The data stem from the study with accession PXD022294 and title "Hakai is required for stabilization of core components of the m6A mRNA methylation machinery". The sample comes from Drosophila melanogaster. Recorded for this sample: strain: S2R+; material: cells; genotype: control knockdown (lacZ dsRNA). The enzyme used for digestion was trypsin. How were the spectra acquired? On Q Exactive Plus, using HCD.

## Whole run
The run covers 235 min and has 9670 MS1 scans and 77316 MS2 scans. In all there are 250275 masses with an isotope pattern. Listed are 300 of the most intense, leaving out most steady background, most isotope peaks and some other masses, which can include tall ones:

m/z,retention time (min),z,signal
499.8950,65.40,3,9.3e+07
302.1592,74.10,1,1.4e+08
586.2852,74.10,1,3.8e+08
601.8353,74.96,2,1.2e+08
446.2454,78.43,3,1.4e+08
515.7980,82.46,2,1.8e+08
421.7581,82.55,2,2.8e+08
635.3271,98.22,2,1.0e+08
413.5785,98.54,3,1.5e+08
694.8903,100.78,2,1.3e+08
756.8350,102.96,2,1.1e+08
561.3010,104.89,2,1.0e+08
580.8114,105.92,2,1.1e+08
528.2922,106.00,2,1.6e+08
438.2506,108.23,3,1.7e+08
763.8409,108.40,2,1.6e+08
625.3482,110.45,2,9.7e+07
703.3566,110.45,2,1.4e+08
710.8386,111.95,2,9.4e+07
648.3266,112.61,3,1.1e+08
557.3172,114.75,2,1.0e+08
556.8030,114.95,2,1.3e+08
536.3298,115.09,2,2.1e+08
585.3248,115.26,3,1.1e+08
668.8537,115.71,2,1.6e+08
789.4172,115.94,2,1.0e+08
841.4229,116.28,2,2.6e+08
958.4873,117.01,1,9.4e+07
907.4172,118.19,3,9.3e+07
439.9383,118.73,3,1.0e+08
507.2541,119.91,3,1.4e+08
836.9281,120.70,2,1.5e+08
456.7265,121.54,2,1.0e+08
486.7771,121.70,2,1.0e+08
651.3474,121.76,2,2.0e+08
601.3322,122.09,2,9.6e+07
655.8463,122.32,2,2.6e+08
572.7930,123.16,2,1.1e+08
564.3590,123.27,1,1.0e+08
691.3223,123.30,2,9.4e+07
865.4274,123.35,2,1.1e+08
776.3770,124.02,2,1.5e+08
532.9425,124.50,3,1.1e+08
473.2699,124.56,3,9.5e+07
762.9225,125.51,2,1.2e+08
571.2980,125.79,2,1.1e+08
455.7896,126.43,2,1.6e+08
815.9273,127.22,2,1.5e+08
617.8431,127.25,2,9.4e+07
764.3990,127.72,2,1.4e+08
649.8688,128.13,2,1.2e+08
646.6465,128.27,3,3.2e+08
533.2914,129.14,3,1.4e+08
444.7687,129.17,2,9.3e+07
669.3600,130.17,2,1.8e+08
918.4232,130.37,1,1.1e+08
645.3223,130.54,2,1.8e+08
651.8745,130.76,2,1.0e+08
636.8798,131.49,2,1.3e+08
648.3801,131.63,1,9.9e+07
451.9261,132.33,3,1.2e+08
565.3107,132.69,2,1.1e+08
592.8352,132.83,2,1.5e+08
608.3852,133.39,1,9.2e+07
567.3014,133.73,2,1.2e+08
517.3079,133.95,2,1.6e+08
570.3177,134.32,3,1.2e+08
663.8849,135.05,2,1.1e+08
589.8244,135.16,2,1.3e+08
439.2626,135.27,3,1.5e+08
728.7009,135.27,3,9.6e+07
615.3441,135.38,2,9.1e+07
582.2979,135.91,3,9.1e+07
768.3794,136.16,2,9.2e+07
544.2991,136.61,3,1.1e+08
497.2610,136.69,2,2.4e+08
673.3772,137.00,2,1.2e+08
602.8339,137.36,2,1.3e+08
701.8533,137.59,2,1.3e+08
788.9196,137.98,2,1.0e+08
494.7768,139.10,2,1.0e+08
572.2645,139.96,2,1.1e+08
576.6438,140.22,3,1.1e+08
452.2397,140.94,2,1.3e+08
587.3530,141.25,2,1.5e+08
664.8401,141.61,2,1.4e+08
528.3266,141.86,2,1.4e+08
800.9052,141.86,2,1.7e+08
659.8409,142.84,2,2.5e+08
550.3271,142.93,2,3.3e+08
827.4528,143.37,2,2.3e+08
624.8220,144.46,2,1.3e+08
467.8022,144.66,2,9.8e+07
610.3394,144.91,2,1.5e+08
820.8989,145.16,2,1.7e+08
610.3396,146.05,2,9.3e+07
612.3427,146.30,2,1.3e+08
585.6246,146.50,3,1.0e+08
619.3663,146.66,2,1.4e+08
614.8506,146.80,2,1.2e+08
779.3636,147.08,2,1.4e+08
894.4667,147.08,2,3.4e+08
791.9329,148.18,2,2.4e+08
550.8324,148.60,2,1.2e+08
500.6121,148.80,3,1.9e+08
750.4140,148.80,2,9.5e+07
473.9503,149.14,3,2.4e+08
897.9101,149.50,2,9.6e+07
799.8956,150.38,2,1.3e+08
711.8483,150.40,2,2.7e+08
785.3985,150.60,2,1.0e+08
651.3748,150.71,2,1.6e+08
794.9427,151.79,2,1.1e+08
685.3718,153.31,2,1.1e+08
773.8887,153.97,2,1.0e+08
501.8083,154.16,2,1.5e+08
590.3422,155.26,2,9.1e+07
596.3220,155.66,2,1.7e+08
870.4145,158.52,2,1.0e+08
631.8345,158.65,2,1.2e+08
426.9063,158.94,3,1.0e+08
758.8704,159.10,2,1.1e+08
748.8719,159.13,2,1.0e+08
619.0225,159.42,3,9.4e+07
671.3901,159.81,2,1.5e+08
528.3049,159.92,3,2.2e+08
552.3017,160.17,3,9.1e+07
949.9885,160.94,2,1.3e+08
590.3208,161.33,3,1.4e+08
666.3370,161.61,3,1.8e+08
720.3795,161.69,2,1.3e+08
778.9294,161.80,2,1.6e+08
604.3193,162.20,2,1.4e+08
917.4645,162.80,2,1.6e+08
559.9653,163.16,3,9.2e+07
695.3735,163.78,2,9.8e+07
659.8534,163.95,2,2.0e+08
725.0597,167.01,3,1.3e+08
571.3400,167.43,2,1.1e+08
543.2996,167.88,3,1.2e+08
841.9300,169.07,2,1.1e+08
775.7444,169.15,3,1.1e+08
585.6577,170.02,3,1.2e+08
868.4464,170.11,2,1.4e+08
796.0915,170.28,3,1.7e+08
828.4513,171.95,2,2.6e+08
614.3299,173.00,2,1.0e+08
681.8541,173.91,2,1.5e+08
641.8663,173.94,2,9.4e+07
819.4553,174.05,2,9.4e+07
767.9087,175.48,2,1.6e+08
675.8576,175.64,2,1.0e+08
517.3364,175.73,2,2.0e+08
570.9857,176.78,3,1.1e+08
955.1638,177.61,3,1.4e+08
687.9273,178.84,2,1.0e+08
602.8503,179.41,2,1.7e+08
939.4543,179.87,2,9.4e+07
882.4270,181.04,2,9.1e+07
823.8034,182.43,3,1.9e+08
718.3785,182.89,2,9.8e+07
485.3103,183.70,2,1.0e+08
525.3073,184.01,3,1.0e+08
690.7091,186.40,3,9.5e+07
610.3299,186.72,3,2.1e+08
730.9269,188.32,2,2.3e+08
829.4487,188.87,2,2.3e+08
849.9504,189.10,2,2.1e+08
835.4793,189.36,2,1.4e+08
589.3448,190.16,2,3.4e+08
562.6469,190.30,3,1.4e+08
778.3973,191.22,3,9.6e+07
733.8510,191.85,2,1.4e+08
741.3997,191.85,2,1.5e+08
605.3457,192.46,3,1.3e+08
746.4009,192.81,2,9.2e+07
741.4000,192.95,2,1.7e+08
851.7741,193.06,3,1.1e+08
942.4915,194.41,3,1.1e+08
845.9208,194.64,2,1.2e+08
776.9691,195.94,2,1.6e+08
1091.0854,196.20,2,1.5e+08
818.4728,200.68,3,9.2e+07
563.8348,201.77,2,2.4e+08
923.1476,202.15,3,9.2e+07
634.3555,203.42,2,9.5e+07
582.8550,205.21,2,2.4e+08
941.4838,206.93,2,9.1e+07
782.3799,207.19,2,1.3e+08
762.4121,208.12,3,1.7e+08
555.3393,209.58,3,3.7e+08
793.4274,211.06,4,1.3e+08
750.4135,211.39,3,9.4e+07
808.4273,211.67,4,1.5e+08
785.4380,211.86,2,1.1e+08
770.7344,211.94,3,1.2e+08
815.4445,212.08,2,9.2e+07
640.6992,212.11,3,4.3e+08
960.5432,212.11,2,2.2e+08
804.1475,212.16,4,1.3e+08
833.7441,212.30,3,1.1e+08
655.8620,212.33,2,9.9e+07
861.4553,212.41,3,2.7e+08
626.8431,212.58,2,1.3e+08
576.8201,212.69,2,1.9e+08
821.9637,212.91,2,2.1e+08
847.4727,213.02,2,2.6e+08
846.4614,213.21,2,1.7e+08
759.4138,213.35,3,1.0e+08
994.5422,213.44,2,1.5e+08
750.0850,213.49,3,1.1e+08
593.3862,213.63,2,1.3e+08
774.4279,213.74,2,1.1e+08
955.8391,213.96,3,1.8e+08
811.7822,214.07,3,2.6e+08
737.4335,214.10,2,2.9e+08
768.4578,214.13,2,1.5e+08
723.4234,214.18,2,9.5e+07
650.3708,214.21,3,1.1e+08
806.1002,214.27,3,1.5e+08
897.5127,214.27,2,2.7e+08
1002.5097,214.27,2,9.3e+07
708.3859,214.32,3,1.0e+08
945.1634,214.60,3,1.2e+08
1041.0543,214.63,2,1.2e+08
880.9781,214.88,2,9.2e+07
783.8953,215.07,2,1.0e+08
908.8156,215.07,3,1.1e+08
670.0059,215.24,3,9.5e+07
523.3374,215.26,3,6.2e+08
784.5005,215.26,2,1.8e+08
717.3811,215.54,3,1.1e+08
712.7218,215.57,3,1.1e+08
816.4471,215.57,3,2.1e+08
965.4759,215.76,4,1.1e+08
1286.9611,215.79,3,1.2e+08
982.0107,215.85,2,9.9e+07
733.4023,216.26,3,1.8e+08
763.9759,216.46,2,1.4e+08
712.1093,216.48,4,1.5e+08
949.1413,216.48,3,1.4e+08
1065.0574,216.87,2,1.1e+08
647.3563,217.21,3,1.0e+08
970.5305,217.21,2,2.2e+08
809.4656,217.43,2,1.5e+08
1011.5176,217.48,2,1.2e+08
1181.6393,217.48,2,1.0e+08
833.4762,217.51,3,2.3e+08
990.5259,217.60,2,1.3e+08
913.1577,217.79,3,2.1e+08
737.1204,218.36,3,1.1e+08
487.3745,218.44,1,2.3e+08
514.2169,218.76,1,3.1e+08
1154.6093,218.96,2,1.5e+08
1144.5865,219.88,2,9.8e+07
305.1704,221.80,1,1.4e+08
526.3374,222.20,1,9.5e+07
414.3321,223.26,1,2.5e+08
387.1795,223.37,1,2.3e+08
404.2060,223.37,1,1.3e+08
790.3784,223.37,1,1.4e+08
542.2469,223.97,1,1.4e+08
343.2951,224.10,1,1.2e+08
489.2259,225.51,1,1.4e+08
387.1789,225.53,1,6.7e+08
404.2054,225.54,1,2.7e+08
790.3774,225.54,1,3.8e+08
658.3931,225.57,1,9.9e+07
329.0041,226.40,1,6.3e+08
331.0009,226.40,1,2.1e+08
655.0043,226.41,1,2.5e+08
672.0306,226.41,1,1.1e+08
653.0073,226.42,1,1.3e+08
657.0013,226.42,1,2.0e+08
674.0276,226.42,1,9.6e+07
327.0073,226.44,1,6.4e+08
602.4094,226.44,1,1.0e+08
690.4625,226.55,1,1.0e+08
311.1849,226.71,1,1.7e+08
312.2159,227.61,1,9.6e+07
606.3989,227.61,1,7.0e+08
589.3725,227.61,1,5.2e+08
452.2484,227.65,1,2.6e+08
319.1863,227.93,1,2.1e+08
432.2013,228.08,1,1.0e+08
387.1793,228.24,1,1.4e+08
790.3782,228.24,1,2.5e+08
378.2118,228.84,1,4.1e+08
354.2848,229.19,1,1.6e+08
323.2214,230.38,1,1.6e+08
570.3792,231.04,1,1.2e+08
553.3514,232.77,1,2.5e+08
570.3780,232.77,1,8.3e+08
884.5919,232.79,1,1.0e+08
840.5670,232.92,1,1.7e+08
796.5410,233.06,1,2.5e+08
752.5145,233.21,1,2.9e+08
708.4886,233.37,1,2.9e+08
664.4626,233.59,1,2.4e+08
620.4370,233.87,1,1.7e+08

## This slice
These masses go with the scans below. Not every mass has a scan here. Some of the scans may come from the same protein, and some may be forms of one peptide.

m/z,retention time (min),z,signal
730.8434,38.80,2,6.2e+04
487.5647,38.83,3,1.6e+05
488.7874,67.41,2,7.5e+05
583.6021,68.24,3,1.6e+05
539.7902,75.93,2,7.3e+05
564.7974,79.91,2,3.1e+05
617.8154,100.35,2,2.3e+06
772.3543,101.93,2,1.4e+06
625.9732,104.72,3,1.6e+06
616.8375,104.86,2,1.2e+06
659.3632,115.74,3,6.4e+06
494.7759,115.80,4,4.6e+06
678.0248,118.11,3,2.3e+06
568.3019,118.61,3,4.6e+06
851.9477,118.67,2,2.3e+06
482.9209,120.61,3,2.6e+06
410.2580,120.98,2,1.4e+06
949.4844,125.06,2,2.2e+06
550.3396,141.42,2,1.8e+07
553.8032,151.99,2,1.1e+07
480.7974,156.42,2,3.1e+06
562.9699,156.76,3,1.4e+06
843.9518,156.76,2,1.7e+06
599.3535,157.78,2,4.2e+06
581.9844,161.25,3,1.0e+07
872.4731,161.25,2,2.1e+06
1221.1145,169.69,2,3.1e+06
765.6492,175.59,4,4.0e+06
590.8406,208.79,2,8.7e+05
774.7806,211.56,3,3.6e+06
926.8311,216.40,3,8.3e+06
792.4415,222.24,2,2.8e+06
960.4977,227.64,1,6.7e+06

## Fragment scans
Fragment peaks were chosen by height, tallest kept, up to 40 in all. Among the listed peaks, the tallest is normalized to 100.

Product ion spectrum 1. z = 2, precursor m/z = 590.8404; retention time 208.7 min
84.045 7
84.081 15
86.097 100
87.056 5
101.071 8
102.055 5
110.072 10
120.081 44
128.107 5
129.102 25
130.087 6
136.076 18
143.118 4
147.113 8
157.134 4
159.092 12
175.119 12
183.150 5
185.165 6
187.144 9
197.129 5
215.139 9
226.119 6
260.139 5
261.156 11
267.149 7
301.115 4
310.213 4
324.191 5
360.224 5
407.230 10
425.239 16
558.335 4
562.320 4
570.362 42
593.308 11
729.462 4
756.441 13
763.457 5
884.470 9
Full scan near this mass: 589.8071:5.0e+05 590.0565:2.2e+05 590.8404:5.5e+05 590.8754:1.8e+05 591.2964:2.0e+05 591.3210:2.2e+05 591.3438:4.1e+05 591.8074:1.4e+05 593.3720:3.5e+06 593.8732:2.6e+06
Identified fragments: 147.113: y_1 +K | 261.156: y_2 +N | 360.224: y_3 +V | 570.362: y_5 +PL | 756.441: y_6 +W | 324.191: b_3 +[-17.0265]-QVL | 425.239: b_4 +T | 129.102: y_1-H2O | 130.087: y_1-NH3 | 407.230: b_4-H2O | 593.308: b_5-H2O | 84.045: a_1 | 187.144: internal-LT-CO | 197.129: internal-LT-H2O | 215.139: internal-LT | 310.213: internal-PLV | 84.081: immonium K-NH3 | 86.097: immonium L/I | 87.056: immonium N | 101.071: immonium Q | 159.092: immonium W
Shortlist:
1. [-17.0265]-QVLTWPLVNK - near certain, 99%

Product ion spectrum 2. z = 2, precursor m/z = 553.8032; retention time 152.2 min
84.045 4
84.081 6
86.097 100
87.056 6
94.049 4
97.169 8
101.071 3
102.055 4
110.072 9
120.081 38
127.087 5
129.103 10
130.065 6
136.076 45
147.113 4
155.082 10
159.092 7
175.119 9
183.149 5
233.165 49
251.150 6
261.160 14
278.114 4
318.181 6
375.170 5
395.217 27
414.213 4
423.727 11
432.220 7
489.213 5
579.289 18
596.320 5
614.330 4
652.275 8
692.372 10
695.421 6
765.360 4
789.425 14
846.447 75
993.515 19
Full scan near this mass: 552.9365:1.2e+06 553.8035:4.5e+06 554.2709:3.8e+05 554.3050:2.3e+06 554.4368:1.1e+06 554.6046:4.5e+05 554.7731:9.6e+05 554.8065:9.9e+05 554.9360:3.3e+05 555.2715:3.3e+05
Identified fragments: 175.119: y_1 +R | 432.220: y_3 +QE | 579.289: y_4 +F | 692.372: y_5 +L | 789.425: y_6 +P | 395.217: y_6++ | 846.447: y_7 +G | 423.727: y_7++ | 993.515: y_8 +F | 261.160: b_2 +IF | 318.181: b_3 +G | 414.213: y_3-H2O | 233.165: a_2 | 127.087: internal-GP-CO | 155.082: internal-GP | 84.045: immonium E-H2O | 86.097: immonium L/I | 101.071: immonium Q | 102.055: immonium E | 120.081: immonium F
Shortlist:
1. IFGPLFQER - near certain, 99%

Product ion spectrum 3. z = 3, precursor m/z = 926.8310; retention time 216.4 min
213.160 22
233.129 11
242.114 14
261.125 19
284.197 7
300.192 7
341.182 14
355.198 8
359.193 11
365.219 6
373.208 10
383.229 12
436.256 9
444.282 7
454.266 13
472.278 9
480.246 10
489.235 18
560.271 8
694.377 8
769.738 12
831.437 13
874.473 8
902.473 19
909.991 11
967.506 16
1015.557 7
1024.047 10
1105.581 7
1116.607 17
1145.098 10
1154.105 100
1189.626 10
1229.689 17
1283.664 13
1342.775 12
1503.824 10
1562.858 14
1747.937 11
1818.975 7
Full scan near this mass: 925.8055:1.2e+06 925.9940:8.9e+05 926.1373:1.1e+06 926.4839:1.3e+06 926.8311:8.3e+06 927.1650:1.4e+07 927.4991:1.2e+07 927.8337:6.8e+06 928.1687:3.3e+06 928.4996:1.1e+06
Identified fragments: 480.246: y_4 | 694.377: y_6 +TI | 831.437: y_7 +H | 902.473: y_8 +A | 1015.557: y_9 +I | 1116.607: y_10 +T | 1229.689: y_11 +I | 1342.775: y_12 +I | 1562.858: y_14 +GY | 1747.937: y_17 +GGA | 874.473: y_17++ | 1818.975: y_18 +A | 909.991: y_18++ | 967.506: y_19++ +D | 1024.047: y_20++ +L | 1105.581: y_21++ +Y | 1154.105: y_22++ +P | 1189.626: y_23++ +A | 1283.664: y_25++ +ST | 213.160: b_2 +IV | 300.192: b_3 +S | 472.278: b_5 +TA | 1145.098: y_22-H2O++ | 383.229: b_4-H2O | 454.266: b_5-H2O | 444.282: a_5 | 233.129: internal-PY-CO | 261.125: internal-PY | 359.193: internal-VSTA | 489.235: internal-PYLD | 560.271: internal-PYLDA
Shortlist:
1. IVSTAPYLDAGGAGYIITIAHTIFEGK - near certain, 99%

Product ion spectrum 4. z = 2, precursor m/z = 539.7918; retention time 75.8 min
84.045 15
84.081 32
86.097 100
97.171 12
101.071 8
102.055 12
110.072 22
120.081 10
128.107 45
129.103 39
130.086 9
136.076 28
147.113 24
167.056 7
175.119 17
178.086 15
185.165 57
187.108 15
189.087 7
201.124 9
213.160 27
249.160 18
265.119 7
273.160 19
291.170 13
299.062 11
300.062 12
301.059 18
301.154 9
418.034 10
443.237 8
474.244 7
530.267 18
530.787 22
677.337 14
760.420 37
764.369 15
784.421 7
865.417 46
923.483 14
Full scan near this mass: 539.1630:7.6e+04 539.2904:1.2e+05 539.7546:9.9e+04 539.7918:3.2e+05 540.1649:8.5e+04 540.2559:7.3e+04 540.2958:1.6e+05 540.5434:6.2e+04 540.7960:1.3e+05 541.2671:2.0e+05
Identified fragments: 175.119: y_1 +R | 443.237: y_4 +GNP | 530.267: y_5 +S | 677.337: y_6 +F | 764.369: y_7 +S | 865.417: y_8 +T | 213.160: b_2 +LV | 185.165: a_2 | 86.097: immonium L/I | 120.081: immonium F
Shortlist:
1. LVTSFSGNPR at M+1 - near certain, 99%

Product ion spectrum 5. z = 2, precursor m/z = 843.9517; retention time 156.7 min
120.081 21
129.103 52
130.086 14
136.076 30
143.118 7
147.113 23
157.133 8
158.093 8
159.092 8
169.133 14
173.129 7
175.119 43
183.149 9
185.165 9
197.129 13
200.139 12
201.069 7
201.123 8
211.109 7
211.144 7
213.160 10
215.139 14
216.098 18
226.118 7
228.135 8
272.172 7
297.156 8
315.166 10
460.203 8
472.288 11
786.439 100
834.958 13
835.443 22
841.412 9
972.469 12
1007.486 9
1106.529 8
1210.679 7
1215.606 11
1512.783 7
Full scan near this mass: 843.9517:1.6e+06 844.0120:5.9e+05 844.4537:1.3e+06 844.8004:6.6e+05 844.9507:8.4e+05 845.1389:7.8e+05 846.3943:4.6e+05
Identified fragments: 175.119: y_1 +R | 472.288: y_4 +PSI | 786.439: y_15++ | 460.203: b_5 | 1215.606: b_12 | 1512.783: b_15 +PSI | 158.093: y_1-NH3 | 1210.679: y_11-NH3 | 835.443: prec-NH3++
Shortlist:
1. DSSGLLANMGLRPSIR - very likely, 90%

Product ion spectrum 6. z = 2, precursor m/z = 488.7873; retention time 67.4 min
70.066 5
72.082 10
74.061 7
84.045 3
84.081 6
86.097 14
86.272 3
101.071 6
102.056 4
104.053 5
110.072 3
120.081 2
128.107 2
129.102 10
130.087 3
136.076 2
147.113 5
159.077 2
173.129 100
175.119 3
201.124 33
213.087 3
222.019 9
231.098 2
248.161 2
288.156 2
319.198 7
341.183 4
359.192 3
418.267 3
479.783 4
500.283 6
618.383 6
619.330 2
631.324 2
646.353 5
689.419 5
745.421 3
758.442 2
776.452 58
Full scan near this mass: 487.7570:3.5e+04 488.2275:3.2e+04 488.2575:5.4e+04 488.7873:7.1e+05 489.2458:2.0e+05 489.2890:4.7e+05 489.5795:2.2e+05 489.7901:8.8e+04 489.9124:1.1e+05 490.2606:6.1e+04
Identified fragments: 147.113: y_1 +K | 248.161: y_2 +T | 319.198: y_3 +A | 418.267: y_4 +V | 618.383: y_6 +SL | 689.419: y_7 +A | 776.452: y_8 +S | 201.124: b_2 +TV | 288.156: b_3 +S | 359.192: b_4 +A | 129.102: y_1-H2O | 130.087: y_1-NH3 | 758.442: y_8-H2O | 341.183: b_4-H2O | 74.061: a_1 | 173.129: a_2 | 479.783: prec-H2O++ | 159.077: internal-SA | 72.082: immonium V | 84.081: immonium K-NH3 | 86.097: immonium L/I
Shortlist:
1. TVSASLVATK - near certain, 99%

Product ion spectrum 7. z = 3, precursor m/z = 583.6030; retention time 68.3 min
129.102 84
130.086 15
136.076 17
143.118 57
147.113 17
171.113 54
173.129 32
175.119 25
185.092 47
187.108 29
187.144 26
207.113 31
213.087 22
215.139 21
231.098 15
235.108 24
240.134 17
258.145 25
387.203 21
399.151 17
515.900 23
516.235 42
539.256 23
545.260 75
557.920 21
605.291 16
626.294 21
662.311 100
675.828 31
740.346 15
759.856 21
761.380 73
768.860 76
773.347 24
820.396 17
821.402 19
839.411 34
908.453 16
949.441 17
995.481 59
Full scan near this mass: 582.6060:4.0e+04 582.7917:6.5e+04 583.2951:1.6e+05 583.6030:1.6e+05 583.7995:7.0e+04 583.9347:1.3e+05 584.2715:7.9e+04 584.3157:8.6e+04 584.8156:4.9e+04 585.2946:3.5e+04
Identified fragments: 147.113: y_1 +K | 626.294: y_10++ | 675.828: y_11++ +V | 740.346: y_12++ +E | 768.860: y_13++ +G | 545.260: y_14+++ +P | 213.087: b_2 +DP | 399.151: b_4 +GE | 129.102: y_1-H2O | 130.086: y_1-NH3 | 759.856: y_13-H2O++ | 185.092: a_2
Shortlist:
1. DPGEVEHTHSTLAC[+125.0477]K - very likely, 90%

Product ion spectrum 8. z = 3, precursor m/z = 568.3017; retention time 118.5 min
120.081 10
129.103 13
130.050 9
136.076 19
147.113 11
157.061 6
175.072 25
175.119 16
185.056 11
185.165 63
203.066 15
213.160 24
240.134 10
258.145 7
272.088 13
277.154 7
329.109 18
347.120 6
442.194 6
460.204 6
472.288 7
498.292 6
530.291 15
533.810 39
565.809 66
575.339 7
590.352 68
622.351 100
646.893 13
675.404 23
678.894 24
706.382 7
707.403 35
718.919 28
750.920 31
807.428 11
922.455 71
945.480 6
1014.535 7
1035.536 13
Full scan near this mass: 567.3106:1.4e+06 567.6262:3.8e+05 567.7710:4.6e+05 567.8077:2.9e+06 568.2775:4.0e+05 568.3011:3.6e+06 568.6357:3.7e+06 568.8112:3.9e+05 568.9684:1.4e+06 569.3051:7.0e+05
Relative to scan 5, the neutral mass is about 15.99 Da heavier. The peaks in common include scan 5's b_5, y_1 and y_4.
Identified fragments: 175.119: y_1 +R | 472.288: y_4 +PSI | 530.291: y_9++ | 565.809: y_10++ +A | 622.351: y_11++ +L | 678.894: y_12++ +L | 707.403: y_13++ +G | 750.920: y_14++ +S | 203.066: b_2 +DS | 347.120: b_4 +SG | 460.204: b_5 +L | 498.292: y_9-CH4SO++ | 533.810: y_10-CH4SO++ | 590.352: y_11-CH4SO++ | 646.893: y_12-CH4SO++ | 675.404: y_13-CH4SO++ | 718.919: y_14-CH4SO++ | 185.056: b_2-H2O | 272.088: b_3-H2O | 329.109: b_4-H2O | 442.194: b_5-H2O | 175.072: a_2 | 240.134: internal-SGL-H2O | 258.145: internal-SGL
Shortlist:
1. DSSGLLANM[+15.9949]GLRPSIR - near certain, 99%

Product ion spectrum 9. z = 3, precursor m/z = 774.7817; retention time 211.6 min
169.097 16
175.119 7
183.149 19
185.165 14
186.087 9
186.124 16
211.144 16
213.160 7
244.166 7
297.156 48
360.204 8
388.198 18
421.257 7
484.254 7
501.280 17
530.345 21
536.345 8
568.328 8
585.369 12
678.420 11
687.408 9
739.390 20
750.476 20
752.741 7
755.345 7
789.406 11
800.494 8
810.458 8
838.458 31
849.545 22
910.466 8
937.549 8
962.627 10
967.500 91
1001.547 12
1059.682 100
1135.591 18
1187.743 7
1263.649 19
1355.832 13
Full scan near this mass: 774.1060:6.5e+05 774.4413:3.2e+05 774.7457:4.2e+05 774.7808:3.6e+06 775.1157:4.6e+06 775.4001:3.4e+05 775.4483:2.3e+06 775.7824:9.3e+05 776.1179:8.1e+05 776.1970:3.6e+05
Identified fragments: 536.345: y_4 | 750.476: y_6 +TL | 849.545: y_7 +V | 962.627: y_8 +L | 1059.682: y_9 +P | 530.345: y_9++ | 1187.743: y_10 +Q | 1355.832: y_12 +PA | 678.420: y_12++ | 213.160: b_2 +VI | 421.257: b_4 +AH | 568.328: b_5 +F | 739.390: b_7 +GN | 838.458: b_8 +V | 967.500: b_9 +E | 484.254: b_9++ | 1135.591: b_11 +PA | 1263.649: b_12 +Q | 585.369: y_10-H2O++ | 185.165: a_2 | 810.458: a_8 | 169.097: internal-PA | 183.149: internal-PL-CO | 211.144: internal-PL | 297.156: internal-PAQ | 687.408: internal-PLVTLY
Shortlist:
1. VIAHFGNVEPAQPLVTLYLLK - near certain, 99%

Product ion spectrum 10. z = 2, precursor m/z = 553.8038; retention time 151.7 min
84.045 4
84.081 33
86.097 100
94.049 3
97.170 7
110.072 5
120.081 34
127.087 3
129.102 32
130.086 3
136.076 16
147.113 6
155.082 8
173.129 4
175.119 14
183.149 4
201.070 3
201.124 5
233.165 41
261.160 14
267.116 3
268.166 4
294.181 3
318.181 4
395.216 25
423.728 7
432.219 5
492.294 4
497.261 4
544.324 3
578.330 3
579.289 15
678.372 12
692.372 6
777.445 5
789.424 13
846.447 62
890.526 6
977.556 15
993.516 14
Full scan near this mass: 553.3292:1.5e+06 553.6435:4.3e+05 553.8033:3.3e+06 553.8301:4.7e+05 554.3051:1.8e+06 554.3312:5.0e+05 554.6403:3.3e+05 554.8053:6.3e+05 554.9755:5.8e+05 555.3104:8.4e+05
Same precursor as scan 2 and at about the same time. The peaks in common include scan 2's y_3, y_4, y_5, y_6, y_6++, y_7, y_7++ and y_8.
Identified fragments: 175.119: y_1 +R | 432.219: y_3 +QE | 579.289: y_4 +F | 692.372: y_5 +L | 789.424: y_6 +P | 395.216: y_6++ | 846.447: y_7 +G | 423.728: y_7++ | 993.516: y_8 +F | 497.261: y_8++ | 261.160: b_2 +IF | 318.181: b_3 +G | 233.165: a_2 | 127.087: internal-GP-CO | 155.082: internal-GP | 268.166: internal-GPL | 84.045: immonium E-H2O | 86.097: immonium L/I | 120.081: immonium F
Shortlist:
1. IFGPLFQER - near certain, 99%

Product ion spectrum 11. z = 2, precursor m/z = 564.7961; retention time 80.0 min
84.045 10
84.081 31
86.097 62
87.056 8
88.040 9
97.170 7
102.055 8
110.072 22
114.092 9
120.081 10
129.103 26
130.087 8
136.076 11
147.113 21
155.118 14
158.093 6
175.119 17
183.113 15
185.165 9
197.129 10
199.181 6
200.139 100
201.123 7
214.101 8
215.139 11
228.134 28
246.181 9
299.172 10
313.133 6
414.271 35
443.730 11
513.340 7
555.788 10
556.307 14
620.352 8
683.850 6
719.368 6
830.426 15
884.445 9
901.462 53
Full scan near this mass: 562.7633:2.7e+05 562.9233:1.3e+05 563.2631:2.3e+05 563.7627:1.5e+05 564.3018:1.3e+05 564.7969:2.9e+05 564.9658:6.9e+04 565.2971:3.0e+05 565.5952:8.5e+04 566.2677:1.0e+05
Identified fragments: 147.113: y_1 +K | 246.181: y_2 +V | 414.271: y_4 +PA | 513.340: y_5 +V | 830.426: y_8 +SDD | 901.462: y_9 +A | 228.134: b_2 +NI | 299.172: b_3 +A | 129.103: y_1-H2O | 130.087: y_1-NH3 | 87.056: a_1 | 200.139: a_2 | 555.788: prec-H2O++ | 197.129: internal-VP | 84.081: immonium K-NH3 | 86.097: immonium L/I | 88.040: immonium D
Shortlist:
1. NIASDDVPAVK - near certain, 99%

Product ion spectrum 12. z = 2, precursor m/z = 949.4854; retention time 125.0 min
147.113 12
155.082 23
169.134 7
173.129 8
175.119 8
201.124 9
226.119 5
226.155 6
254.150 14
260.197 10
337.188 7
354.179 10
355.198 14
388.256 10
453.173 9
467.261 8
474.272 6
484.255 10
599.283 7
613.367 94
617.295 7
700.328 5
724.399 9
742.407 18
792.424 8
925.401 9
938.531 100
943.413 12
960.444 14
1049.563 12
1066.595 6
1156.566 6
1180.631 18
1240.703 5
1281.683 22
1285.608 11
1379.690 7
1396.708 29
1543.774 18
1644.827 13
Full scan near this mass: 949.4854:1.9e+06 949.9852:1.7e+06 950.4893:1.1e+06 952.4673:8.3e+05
Identified fragments: 147.113: y_1 +K | 260.197: y_2 +L | 388.256: y_3 +Q | 613.367: y_5 +PQ | 742.407: y_6 +E | 938.531: y_8 +PV | 1066.595: y_9 +Q | 1180.631: y_10 +N | 1281.683: y_11 +T | 1396.708: y_12 +D | 1543.774: y_13 +F | 1644.827: y_14 +T | 155.082: b_2 +GP | 254.150: b_3 +V | 355.198: b_4 +T | 617.295: b_6 +FD | 960.444: b_9 +TNQ | 1156.566: b_11 +PV | 1285.608: b_12 +E | 724.399: y_6-H2O | 1049.563: y_9-NH3 | 1379.690: y_12-NH3 | 337.188: b_4-H2O | 484.255: b_5-H2O | 599.283: b_6-H2O | 700.328: b_7-H2O | 943.413: b_9-NH3 | 226.155: a_3 | 173.129: internal-VT-CO | 201.124: internal-VT | 226.119: internal-QP | 354.179: internal-PQQ | 467.261: internal-PQQL
Shortlist:
1. GPVTFDTNQPVEPQQLK - near certain, 99%

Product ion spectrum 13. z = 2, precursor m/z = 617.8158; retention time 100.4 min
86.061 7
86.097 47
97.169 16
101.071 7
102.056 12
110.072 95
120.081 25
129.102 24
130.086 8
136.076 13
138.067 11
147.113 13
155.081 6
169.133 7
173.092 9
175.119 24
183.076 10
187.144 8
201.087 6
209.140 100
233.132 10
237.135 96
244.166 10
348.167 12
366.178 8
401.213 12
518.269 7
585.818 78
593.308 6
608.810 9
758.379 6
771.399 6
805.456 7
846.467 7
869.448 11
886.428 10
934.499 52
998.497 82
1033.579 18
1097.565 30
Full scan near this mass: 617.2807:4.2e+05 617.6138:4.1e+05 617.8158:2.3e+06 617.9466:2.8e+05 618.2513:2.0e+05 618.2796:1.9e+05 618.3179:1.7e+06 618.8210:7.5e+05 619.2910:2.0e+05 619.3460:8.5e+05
Identified fragments: 175.119: y_1 +R | 869.448: y_7 | 998.497: y_8 +E | 1097.565: y_9 +V | 237.135: b_2 +HV | 366.178: b_3 +E | 805.456: y_7-CH4SO | 934.499: y_8-CH4SO | 348.167: b_3-H2O | 209.140: a_2 | 585.818: prec-CH4SO++ | 608.810: prec-H2O++ | 86.097: immonium L/I | 102.056: immonium E | 110.072: immonium H | 136.076: immonium Y
Shortlist:
1. HVESIM[+15.9949]AYLR - very likely, 90%

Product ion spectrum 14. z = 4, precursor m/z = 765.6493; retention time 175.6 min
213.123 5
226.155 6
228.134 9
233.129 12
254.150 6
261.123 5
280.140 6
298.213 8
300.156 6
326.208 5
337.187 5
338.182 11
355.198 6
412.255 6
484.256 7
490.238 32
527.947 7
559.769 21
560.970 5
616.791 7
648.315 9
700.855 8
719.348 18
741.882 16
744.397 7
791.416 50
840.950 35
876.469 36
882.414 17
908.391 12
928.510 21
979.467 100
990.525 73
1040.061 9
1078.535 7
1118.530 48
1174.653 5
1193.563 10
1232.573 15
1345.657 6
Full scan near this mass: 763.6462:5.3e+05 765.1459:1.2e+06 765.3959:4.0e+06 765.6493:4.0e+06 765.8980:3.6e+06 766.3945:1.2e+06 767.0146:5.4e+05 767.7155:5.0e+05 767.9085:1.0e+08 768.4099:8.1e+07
Identified fragments: 338.182: y_2 +YR | 648.315: y_4 +FY | 719.348: y_5 +A | 882.414: y_6 +Y | 979.467: y_7 +P | 490.238: y_7++ | 1078.535: y_8 +V | 1193.563: y_9 +D | 280.140: b_3 +AHA | 741.882: b_14++ | 791.416: b_15++ +V | 527.947: b_15+++ | 840.950: b_16++ +V | 560.970: b_16+++ | 876.469: b_17++ +A | 990.525: b_19++ +LD | 1040.061: b_20++ +V | 300.156: b_6-H2O++ | 233.129: internal-PY-CO | 261.123: internal-PY
Shortlist:
1. AHALHSAQQDRPVAVVALDVPYAFYYR at M+2 - very likely, 90%

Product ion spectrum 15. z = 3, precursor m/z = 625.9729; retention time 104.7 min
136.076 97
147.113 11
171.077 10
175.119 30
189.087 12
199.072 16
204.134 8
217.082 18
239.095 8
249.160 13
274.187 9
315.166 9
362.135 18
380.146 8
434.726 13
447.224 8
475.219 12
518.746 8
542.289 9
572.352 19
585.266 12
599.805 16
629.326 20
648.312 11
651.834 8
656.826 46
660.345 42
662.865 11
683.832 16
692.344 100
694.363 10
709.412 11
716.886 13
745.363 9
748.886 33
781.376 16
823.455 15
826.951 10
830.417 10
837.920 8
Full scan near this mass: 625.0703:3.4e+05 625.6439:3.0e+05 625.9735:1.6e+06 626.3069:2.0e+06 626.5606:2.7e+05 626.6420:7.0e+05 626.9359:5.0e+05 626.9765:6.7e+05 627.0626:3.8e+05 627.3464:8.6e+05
Identified fragments: 175.119: y_1 +R | 274.187: y_2 +V | 572.352: y_5 +GQL | 709.412: y_6 +H | 823.455: y_7 +N | 542.289: y_9++ +M[+15.9949]L | 599.805: y_10++ +D | 656.826: y_11++ +N | 692.344: y_12++ +A | 748.886: y_13++ +L | 830.417: y_14++ +Y | 217.082: b_2 +ES | 380.146: b_3 +Y | 648.312: y_11-NH3++ | 660.345: y_12-CH4SO++ | 683.832: y_12-NH3++ | 716.886: y_13-CH4SO++ | 199.072: b_2-H2O | 362.135: b_3-H2O | 475.219: b_4-H2O | 189.087: a_2 | 136.076: immonium Y
Shortlist:
1. ESYLANDM[+15.9949]LNHGQLVR - near certain, 99%

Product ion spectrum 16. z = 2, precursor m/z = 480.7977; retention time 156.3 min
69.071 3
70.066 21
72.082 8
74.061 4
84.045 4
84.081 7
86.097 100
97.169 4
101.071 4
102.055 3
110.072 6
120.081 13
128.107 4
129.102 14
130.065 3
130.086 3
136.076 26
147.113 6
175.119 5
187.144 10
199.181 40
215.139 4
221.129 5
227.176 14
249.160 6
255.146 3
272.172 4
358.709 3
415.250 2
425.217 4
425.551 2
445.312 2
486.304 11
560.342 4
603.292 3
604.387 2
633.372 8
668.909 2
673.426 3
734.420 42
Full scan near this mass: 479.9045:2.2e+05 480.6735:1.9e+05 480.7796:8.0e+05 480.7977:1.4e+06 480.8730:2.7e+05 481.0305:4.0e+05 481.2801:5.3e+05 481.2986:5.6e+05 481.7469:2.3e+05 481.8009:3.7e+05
Identified fragments: 175.119: y_1 +R | 272.172: y_2 +P | 486.304: y_4 +TL | 633.372: y_5 +F | 734.420: y_6 +T | 227.176: b_2 +LI | 255.146: y_2-NH3 | 358.709: y_6-H2O++ | 415.250: y_7-H2O++ | 199.181: a_2 | 187.144: internal-IT-CO | 215.139: internal-IT | 70.066: immonium P | 74.061: immonium T | 86.097: immonium L/I | 120.081: immonium F
Shortlist:
1. LITFTLPR - near certain, 99%

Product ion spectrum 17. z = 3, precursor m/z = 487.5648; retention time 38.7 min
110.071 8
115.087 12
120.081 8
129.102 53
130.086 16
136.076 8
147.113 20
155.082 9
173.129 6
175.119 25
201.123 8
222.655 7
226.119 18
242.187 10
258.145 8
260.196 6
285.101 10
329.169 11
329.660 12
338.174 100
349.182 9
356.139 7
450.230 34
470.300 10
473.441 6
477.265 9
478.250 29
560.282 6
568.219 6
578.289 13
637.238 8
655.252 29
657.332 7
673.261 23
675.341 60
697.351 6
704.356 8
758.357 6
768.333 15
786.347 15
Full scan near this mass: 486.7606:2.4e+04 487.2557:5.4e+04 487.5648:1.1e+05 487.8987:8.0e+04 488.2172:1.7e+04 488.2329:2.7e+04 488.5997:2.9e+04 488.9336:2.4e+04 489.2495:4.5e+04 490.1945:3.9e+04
Identified fragments: 175.119: y_1 +R | 349.182: y_3 +SS | 450.230: y_4 +T | 578.289: y_5 +Q | 675.341: y_6 +P | 338.174: y_6++ | 657.332: y_12++ | 285.101: b_2 +M[+15.9949]H | 356.139: b_3 +A | 673.261: b_6 +ETS | 786.347: b_7 +L | 560.282: y_5-H2O | 329.169: y_6-H2O++ | 329.660: y_6-NH3++ | 568.219: b_5-H2O | 655.252: b_6-H2O | 768.333: b_7-H2O | 173.129: internal-SL-CO | 201.123: internal-SL | 226.119: internal-PQ | 110.071: immonium H
Shortlist:
1. M[+15.9949]HAETSLPQTSSR - near certain, 99%

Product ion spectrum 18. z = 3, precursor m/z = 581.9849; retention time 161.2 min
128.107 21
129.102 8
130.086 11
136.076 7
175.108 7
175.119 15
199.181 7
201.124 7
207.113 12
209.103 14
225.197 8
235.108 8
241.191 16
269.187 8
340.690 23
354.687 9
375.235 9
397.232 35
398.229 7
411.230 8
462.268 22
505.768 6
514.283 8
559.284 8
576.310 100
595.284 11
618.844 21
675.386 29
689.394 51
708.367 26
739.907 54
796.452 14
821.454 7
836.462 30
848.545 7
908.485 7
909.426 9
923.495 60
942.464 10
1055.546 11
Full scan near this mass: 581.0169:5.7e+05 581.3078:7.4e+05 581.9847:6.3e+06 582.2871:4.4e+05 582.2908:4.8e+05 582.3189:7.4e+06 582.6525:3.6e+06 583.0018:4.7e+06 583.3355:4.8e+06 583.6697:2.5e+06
Identified fragments: 175.119: y_1 +R | 375.235: y_3 +LS | 462.268: y_4 +S | 576.310: y_5 +N | 689.394: y_6 +I | 836.462: y_7 +F | 923.495: y_8 +S | 209.103: b_2 +AH | 595.284: b_5 +KEE | 708.367: b_6 +I | 354.687: b_6++ | 821.454: b_7 +I | 411.230: b_7++ | 908.485: b_8 +S | 1055.546: b_9 +F | 559.284: y_5-NH3 | 201.124: internal-IS | 207.113: internal-SF-CO | 235.108: internal-SF
Shortlist:
1. AHKEEIISFINSLSR - near certain, 99%

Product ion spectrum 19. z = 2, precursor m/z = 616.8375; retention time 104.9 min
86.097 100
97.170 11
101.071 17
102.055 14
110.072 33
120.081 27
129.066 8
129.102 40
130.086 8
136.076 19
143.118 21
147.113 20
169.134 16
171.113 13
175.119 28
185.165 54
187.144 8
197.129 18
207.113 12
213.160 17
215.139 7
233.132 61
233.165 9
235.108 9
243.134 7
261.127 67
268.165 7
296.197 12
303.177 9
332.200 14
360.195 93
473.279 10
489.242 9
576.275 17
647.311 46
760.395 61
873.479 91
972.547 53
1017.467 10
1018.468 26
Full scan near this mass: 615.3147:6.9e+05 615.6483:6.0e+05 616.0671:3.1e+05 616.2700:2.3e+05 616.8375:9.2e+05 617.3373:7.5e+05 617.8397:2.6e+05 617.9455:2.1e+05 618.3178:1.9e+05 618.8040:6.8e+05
Identified fragments: 175.119: y_1 +R | 303.177: y_2 +Q | 489.242: y_4 +GE | 576.275: y_5 +S | 647.311: y_6 +A | 760.395: y_7 +L | 873.479: y_8 +I | 972.547: y_9 +V | 261.127: b_2 +M[+15.9949]L | 360.195: b_3 +V | 473.279: b_4 +I | 197.129: b_2-CH4SO | 296.197: b_3-CH4SO | 233.132: a_2 | 332.200: a_3 | 185.165: internal-LV-CO | 213.160: internal-LV | 86.097: immonium L/I | 101.071: immonium Q | 102.055: immonium E
Shortlist:
1. M[+15.9949]LVILASGEQR - near certain, 99%

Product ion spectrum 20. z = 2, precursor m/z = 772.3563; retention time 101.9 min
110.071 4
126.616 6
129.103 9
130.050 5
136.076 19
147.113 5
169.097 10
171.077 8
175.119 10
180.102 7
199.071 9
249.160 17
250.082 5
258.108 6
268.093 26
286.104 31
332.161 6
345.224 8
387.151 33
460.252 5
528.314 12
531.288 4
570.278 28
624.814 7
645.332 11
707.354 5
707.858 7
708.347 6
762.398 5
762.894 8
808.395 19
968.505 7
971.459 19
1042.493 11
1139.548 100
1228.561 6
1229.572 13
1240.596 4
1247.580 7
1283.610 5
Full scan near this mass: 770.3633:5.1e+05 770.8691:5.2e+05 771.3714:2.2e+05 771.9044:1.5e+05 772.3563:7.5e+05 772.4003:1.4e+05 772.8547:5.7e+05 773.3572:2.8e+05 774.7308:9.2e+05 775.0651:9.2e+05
Identified fragments: 175.119: y_1 +R | 345.224: y_3 +AV | 460.252: y_4 +D | 531.288: y_5 +A | 645.332: y_6 +N | 808.395: y_7 +Y | 971.459: y_8 +Y | 1042.493: y_9 +A | 1139.548: y_10 +P | 570.278: y_10++ | 1240.596: y_11 +T | 130.050: b_1 +[+42.0106]-S | 199.071: b_2-H2O | 286.104: b_3-H2O | 387.151: b_4-H2O | 169.097: internal-PA | 258.108: internal-ADA | 332.161: internal-PAY | 136.076: immonium Y
Shortlist:
1. [+42.0106]-SSSTPAYYNADAVR - near certain, 99%

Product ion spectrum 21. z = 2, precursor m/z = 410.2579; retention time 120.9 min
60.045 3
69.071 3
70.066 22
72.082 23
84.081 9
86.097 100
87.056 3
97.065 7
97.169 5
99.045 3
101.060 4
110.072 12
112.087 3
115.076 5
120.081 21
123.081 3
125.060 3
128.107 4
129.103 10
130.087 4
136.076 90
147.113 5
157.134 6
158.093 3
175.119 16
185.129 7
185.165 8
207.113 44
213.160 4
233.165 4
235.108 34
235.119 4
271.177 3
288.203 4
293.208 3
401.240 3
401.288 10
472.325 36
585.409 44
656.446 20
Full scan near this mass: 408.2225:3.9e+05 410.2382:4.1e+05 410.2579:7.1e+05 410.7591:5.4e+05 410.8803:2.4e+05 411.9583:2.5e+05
Identified fragments: 175.119: y_1 +R | 288.203: y_2 +I | 401.288: y_3 +L | 472.325: y_4 +A | 585.409: y_5 +I | 293.208: y_5++ | 656.446: y_6 +A | 235.108: b_2 +YA | 158.093: y_1-NH3 | 271.177: y_2-NH3 | 207.113: a_2 | 157.134: internal-AI-CO | 185.129: internal-AI | 86.097: immonium L/I | 112.087: immonium R-NH3 | 136.076: immonium Y
Shortlist:
1. YAIALIR - near certain, 99%

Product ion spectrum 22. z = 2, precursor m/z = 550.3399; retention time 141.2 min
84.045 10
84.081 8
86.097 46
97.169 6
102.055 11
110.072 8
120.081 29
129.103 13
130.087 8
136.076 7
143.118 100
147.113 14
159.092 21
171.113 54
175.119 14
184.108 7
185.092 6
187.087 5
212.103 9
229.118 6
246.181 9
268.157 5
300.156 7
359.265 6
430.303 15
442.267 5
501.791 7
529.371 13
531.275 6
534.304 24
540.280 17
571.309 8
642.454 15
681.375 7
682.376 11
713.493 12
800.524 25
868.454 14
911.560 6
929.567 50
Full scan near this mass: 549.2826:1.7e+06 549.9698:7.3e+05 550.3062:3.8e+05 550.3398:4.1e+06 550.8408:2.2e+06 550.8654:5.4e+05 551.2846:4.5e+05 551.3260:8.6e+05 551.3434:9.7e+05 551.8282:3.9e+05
Identified fragments: 147.113: y_1 +K | 246.181: y_2 +V | 359.265: y_3 +I | 430.303: y_4 +A | 529.371: y_5 +V | 642.454: y_6 +L | 713.493: y_7 +A | 800.524: y_8 +S | 929.567: y_9 +E | 171.113: b_2 +AV | 300.156: b_3 +E | 571.309: b_6 +SAL | 129.103: y_1-H2O | 130.087: y_1-NH3 | 911.560: y_9-H2O | 143.118: a_2 | 229.118: internal-VE | 84.045: immonium E-H2O | 84.081: immonium K-NH3 | 86.097: immonium L/I | 102.055: immonium E
Shortlist:
1. AVESALVAIVK - near certain, 99%

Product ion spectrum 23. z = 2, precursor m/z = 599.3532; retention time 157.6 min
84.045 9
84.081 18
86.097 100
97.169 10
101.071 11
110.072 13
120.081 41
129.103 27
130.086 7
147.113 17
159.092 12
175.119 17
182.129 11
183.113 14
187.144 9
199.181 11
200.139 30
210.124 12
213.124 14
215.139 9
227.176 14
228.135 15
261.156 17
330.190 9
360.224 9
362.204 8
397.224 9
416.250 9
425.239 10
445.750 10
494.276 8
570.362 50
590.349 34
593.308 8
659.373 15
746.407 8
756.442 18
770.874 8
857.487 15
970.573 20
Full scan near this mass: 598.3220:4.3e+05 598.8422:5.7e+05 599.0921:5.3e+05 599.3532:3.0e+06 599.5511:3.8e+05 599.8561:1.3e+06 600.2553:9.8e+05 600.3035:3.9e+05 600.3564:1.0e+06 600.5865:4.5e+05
Relative to scan 1, the neutral mass is about 17.03 Da heavier. The peaks in common include that scan's y_1, y_2, y_3, y_5 and y_6.
Identified fragments: 147.113: y_1 +K | 261.156: y_2 +N | 360.224: y_3 +V | 570.362: y_5 +PL | 756.442: y_6 +W | 857.487: y_7 +T | 970.573: y_8 +L | 228.135: b_2 +QV | 129.103: y_1-H2O | 130.086: y_1-NH3 | 210.124: b_2-H2O | 425.239: b_4-NH3 | 101.071: a_1 | 200.139: a_2 | 590.349: prec-H2O++ | 187.144: internal-LT-CO | 215.139: internal-LT | 397.224: internal-WPL | 84.045: immonium Q-NH3 | 84.081: immonium K-NH3 | 86.097: immonium L/I | 159.092: immonium W
Shortlist:
1. QVLTWPLVNK - near certain, 99%

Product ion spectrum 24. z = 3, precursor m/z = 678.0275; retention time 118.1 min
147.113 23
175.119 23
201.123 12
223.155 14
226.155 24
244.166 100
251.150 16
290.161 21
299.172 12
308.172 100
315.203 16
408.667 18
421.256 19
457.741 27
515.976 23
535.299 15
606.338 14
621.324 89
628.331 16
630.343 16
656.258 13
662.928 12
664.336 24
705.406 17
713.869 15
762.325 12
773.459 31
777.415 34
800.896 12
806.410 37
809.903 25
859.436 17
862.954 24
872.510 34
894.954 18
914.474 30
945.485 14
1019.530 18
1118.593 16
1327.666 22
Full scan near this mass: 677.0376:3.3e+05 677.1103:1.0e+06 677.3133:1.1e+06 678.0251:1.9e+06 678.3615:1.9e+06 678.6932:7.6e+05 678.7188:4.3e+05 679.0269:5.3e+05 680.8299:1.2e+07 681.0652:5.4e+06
Identified fragments: 147.113: y_1 +K | 244.166: y_2 +P | 315.203: y_3 +A | 630.343: y_6 +SEV | 777.415: y_7 +F | 914.474: y_8 +H | 457.741: y_8++ | 1327.666: y_13 | 664.336: y_13++ | 713.869: y_14++ +V | 806.410: y_16++ +NA | 862.954: y_17++ +I | 621.324: y_18+++ +H | 308.172: b_3 +AVH | 421.256: b_4 +I | 535.299: b_5 +N | 606.338: b_6 +A | 705.406: b_7 +V | 1019.530: b_11 | 1118.593: b_12 +V | 628.331: b_13++ +H | 809.903: b_16++ +FSE | 859.436: b_17++ +V | 894.954: b_18++ +A | 226.155: y_2-H2O | 290.161: b_3-H2O | 800.896: b_16-H2O++ | 223.155: internal-HI-CO | 251.150: internal-HI | 299.172: internal-INA
Shortlist:
1. AVHINAVGAGEVHFSEVAPK - near certain, 99%

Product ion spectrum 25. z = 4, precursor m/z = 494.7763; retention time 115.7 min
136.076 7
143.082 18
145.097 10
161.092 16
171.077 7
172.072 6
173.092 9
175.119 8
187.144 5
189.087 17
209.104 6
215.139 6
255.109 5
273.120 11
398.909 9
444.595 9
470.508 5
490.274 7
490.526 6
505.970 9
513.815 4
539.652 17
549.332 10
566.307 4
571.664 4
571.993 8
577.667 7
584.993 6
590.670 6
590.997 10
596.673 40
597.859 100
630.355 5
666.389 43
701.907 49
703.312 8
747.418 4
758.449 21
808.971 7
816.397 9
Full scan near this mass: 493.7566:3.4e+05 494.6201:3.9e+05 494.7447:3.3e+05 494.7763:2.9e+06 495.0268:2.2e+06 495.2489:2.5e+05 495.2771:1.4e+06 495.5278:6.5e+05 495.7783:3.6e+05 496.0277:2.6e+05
Identified fragments: 175.119: y_1 +R | 513.815: y_8++ | 549.332: y_9++ +A | 597.859: y_10++ +P | 398.909: y_10+++ | 666.389: y_11++ +H | 444.595: y_11+++ | 701.907: y_12++ +A | 758.449: y_13++ +L | 505.970: y_13+++ | 808.971: y_14++ +T | 539.652: y_14+++ | 577.667: y_15+++ +N | 596.673: y_16+++ +G | 630.355: y_17+++ +T | 189.087: b_2 +ST | 171.077: b_2-H2O | 161.092: a_2 | 490.274: prec-H2O++++ | 172.072: internal-GN | 187.144: internal-TL-CO | 209.104: internal-AH | 215.139: internal-TL | 255.109: internal-TGN-H2O | 273.120: internal-TGN | 490.526: prec-H2O++++ isotope
Shortlist:
1. STGNTLAHPAFPRPLIQR - near certain, 99%

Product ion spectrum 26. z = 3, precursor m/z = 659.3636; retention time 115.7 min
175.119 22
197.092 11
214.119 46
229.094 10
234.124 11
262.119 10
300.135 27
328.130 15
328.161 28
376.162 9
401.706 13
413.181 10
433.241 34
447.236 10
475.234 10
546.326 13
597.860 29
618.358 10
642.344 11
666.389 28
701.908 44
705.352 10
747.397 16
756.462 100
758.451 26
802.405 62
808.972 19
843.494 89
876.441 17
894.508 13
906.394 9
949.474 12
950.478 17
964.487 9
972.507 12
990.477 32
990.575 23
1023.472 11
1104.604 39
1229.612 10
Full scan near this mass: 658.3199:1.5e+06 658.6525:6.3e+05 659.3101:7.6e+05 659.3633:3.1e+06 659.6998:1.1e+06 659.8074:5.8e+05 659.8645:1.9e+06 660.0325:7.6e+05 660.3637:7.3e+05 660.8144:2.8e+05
Same neutral mass as scan 25, at another charge and at about the same time. Shared peaks include that scan's y_1, y_10++, y_11++, y_12++, y_13++ and y_14++.
Identified fragments: 175.119: y_1 +R | 597.860: y_10++ | 666.389: y_11++ +H | 701.908: y_12++ +A | 758.451: y_13++ +L | 808.972: y_14++ +T | 894.508: y_16++ +GN | 950.478: b_10
Shortlist:
1. STGNTLAHPAFPRPLIQR - very likely, 90%

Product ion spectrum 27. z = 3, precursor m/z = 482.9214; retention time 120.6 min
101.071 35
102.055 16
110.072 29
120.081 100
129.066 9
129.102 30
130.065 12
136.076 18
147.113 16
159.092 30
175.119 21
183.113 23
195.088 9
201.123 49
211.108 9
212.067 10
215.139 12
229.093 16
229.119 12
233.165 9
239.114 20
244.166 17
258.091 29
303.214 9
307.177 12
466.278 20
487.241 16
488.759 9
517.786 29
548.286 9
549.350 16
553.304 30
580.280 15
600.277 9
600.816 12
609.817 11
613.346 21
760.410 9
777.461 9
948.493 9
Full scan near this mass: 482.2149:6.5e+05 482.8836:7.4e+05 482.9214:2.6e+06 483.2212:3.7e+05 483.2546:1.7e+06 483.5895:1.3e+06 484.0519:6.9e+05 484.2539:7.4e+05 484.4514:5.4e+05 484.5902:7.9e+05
Identified fragments: 175.119: y_1 +R | 303.214: y_2 +K | 466.278: y_3 +Y | 613.346: y_4 +F | 307.177: y_4++ | 760.410: y_5 +F | 948.493: y_7 +ST | 548.286: y_8++ +F | 239.114: b_2 +TH | 110.072: immonium H | 120.081: immonium F | 136.076: immonium Y
Shortlist:
1. THIFSTFFYKR - near certain, 99%

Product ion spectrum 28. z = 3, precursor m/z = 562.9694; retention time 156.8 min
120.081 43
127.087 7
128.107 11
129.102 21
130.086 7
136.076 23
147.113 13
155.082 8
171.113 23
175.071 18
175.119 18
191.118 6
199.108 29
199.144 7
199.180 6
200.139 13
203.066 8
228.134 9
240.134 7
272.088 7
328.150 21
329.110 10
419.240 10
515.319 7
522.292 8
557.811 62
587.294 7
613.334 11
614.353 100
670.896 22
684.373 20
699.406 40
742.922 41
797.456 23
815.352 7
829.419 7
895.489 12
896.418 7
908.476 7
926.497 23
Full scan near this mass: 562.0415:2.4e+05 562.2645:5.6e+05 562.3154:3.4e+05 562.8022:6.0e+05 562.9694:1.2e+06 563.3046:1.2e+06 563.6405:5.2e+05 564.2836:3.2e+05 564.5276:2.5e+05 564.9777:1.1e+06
Compared with scan 8, the neutral mass is about 16.00 Da lighter. Recurring here: scan 8's b_2 and y_1. Moved by the same mass, divided by the ion's charge: scan 8's y_9++ to 522.292, y_10++ to 557.811, y_11++ to 614.353, y_12++ to 670.896, y_13++ to 699.406.
Identified fragments: 175.119: y_1 +R | 522.292: y_9++ | 557.811: y_10++ +A | 614.353: y_11++ +L | 670.896: y_12++ +L | 699.406: y_13++ +G | 742.922: y_14++ +S | 203.066: b_2 +DS | 228.134: y_4-NH3++ | 272.088: b_3-H2O | 329.110: b_4-H2O | 175.071: a_2 | 171.113: internal-GL
Shortlist:
1. DSSGLLANMGLRPSIR - very likely, 90%

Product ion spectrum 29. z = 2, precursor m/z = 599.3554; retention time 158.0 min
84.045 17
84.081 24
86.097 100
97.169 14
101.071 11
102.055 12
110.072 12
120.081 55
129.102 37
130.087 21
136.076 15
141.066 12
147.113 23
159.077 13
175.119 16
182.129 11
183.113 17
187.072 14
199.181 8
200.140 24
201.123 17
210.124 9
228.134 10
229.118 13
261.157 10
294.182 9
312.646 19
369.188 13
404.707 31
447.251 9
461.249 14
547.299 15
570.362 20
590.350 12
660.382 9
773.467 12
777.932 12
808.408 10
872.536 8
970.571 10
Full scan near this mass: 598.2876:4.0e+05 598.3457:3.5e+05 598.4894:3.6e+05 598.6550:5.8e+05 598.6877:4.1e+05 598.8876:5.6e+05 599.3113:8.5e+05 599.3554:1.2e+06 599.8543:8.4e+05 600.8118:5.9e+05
Same precursor as scan 23 and at about the same time. Shared peaks include scan 23's b_2, y_1, y_2, y_5 and y_8.
Identified fragments: 147.113: y_1 +K | 261.157: y_2 +N | 570.362: y_5 +PLV | 970.571: y_8 +LTW | 228.134: b_2 +QV | 129.102: y_1-H2O | 130.087: y_1-NH3 | 210.124: b_2-H2O | 101.071: a_1 | 200.140: a_2 | 590.350: prec-H2O++ | 84.045: immonium Q-NH3 | 84.081: immonium K-NH3 | 86.097: immonium L/I
Shortlist:
1. QVLTWPLVNK - very likely, 90%
Looks chimeric with: RSQHDLAIVIIPQFR (3+, m/z 598.34): 175.119: y_1 | 547.299: y_4 | 660.382: y_5 | 773.467: y_6 | 808.408: b_7 | 872.536: y_7

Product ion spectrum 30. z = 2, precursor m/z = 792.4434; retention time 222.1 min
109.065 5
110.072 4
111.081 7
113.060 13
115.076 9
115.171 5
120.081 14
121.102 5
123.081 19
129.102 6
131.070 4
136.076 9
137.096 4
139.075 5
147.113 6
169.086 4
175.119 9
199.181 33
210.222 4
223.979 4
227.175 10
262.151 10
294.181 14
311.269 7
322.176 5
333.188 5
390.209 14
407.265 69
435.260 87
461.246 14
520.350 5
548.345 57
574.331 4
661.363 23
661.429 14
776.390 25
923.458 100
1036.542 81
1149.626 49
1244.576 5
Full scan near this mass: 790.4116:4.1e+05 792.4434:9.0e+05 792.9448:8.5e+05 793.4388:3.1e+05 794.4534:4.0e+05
Identified fragments: 175.119: y_1 +R | 262.151: y_2 +S | 333.188: y_3 +A | 390.209: y_4 +G | 461.246: y_5 +A | 574.331: y_6 +L | 661.363: y_7 +S | 776.390: y_8 +D | 923.458: y_9 +F | 1036.542: y_10 +I | 1149.626: y_11 +L | 322.176: b_3 +[-17.0265]-QPL | 435.260: b_4 +I | 548.345: b_5 +L | 661.429: b_6 +I | 294.181: a_3 | 407.265: a_4 | 520.350: a_5 | 199.181: internal-LI-CO | 227.175: internal-LI | 120.081: immonium F
Shortlist:
1. [-17.0265]-QPLILIFDSLAGASR - near certain, 99%

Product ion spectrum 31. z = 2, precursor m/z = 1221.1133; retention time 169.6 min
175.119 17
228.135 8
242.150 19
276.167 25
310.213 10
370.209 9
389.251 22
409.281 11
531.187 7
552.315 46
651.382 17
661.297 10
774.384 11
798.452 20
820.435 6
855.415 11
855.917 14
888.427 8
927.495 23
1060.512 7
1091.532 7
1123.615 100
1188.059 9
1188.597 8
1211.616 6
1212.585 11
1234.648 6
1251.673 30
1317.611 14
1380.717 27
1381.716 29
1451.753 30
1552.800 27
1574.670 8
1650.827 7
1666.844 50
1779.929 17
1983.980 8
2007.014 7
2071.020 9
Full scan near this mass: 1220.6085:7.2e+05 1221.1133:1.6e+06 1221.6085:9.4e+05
Identified fragments: 175.119: y_1 +R | 276.167: y_2 +T | 389.251: y_3 +I | 552.315: y_4 +Y | 651.382: y_5 +V | 798.452: y_6 +F | 927.495: y_7 +E | 1123.615: y_9 +PV | 1251.673: y_10 +Q | 1380.717: y_11 +E | 1451.753: y_12 +A | 1552.800: y_13 +T | 1666.844: y_14 +N | 1779.929: y_15 +I | 1983.980: y_17 +GM[+15.9949] | 2071.020: y_18 +S | 242.150: b_2 +LQ | 370.209: b_3 +Q | 661.297: b_6 +SGM[+15.9949] | 774.384: b_7 +I | 888.427: b_8 +N | 1060.512: b_10 +TA | 1317.611: b_12 +EQ | 1234.648: y_10-NH3 | 2007.014: y_18-CH4SO | 1091.532: y_19-NH3++ | 1211.616: prec-H2O++ | 228.135: internal-IN | 1381.716: y_11 isotope
Shortlist:
1. LQQSGM[+15.9949]INTAEQPVEFVYITR at M+1 - near certain, 99%

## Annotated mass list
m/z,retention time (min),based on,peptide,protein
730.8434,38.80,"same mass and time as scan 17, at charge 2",M[+15.9949]HAETSLPQTSSR,CG16868
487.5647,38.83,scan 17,M[+15.9949]HAETSLPQTSSR,CG16868
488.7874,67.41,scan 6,TVSASLVATK,Ketimine reductase mu-crystallin (Q8SY58)
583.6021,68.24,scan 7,DPGEVEHTHSTLAC[+125.0477]K,Ketimine reductase mu-crystallin (Q8SY58)
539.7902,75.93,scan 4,LVTSFSGNPR at M+1,Ketimine reductase mu-crystallin (Q8SY58)
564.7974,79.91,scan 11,NIASDDVPAVK,velo
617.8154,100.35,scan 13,HVESIM[+15.9949]AYLR,CG16868
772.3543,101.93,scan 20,[+42.0106]-SSSTPAYYNADAVR,Ketimine reductase mu-crystallin (Q8SY58)
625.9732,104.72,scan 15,ESYLANDM[+15.9949]LNHGQLVR,CG16868
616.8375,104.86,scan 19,M[+15.9949]LVILASGEQR,velo
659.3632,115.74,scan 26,STGNTLAHPAFPRPLIQR,CG16868
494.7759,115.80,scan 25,STGNTLAHPAFPRPLIQR,CG16868
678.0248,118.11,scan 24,AVHINAVGAGEVHFSEVAPK,Ketimine reductase mu-crystallin (Q8SY58)
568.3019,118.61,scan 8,DSSGLLANM[+15.9949]GLRPSIR,CG16868
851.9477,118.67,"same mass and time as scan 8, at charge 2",DSSGLLANM[+15.9949]GLRPSIR,CG16868
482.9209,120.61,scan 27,THIFSTFFYKR,velo
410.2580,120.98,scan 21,YAIALIR,CG16868
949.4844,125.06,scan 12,GPVTFDTNQPVEPQQLK,velo
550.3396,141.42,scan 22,AVESALVAIVK,Ketimine reductase mu-crystallin (Q8SY58)
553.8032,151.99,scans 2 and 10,IFGPLFQER,CG16868
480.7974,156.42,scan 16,LITFTLPR,velo
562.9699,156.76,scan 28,DSSGLLANMGLRPSIR,CG16868
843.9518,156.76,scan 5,DSSGLLANMGLRPSIR,CG16868
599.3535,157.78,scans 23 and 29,QVLTWPLVNK,Ketimine reductase mu-crystallin (Q8SY58)
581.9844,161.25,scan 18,AHKEEIISFINSLSR,CG16868
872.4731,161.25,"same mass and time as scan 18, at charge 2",AHKEEIISFINSLSR,CG16868
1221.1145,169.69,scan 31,LQQSGM[+15.9949]INTAEQPVEFVYITR at M+1,CG16868
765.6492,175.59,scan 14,AHALHSAQQDRPVAVVALDVPYAFYYR at M+2,CG16868
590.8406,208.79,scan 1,[-17.0265]-QVLTWPLVNK,Ketimine reductase mu-crystallin (Q8SY58)
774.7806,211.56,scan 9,VIAHFGNVEPAQPLVTLYLLK,velo
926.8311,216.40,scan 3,IVSTAPYLDAGGAGYIITIAHTIFEGK,CG16868
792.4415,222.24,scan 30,[-17.0265]-QPLILIFDSLAGASR,velo
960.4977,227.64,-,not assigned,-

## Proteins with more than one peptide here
- Scans 1, 4, 6, 7, 20, 22, 23, 24 and 29: 7 peptides of Ketimine reductase mu-crystallin (Dmel\CG4872, Q8SY58). These scans cover residues 2-36, 82-106, 142-151 and 261-280 of its 355 residues.
- Scans 2, 3, 5, 8, 10, 13, 14, 15, 17, 18, 21, 25, 26, 28 and 31: 11 peptides of VWFA and cache domain-containing protein CG16868 (CG16868, Q5BI42). These scans cover residues 387-401, 422-442, 528-549, 619-636, 791-816, 886-939, 991-1006 and 1043-1049 of its 1449 residues.
- Scans 9, 11, 12, 16, 19, 27 and 30: 7 peptides of LD13895p (velo, Q9VRY4). These scans cover residues 805-823, 1199-1219, 1368-1378, 1437-1453 and 1551-1576 of its 1833 residues.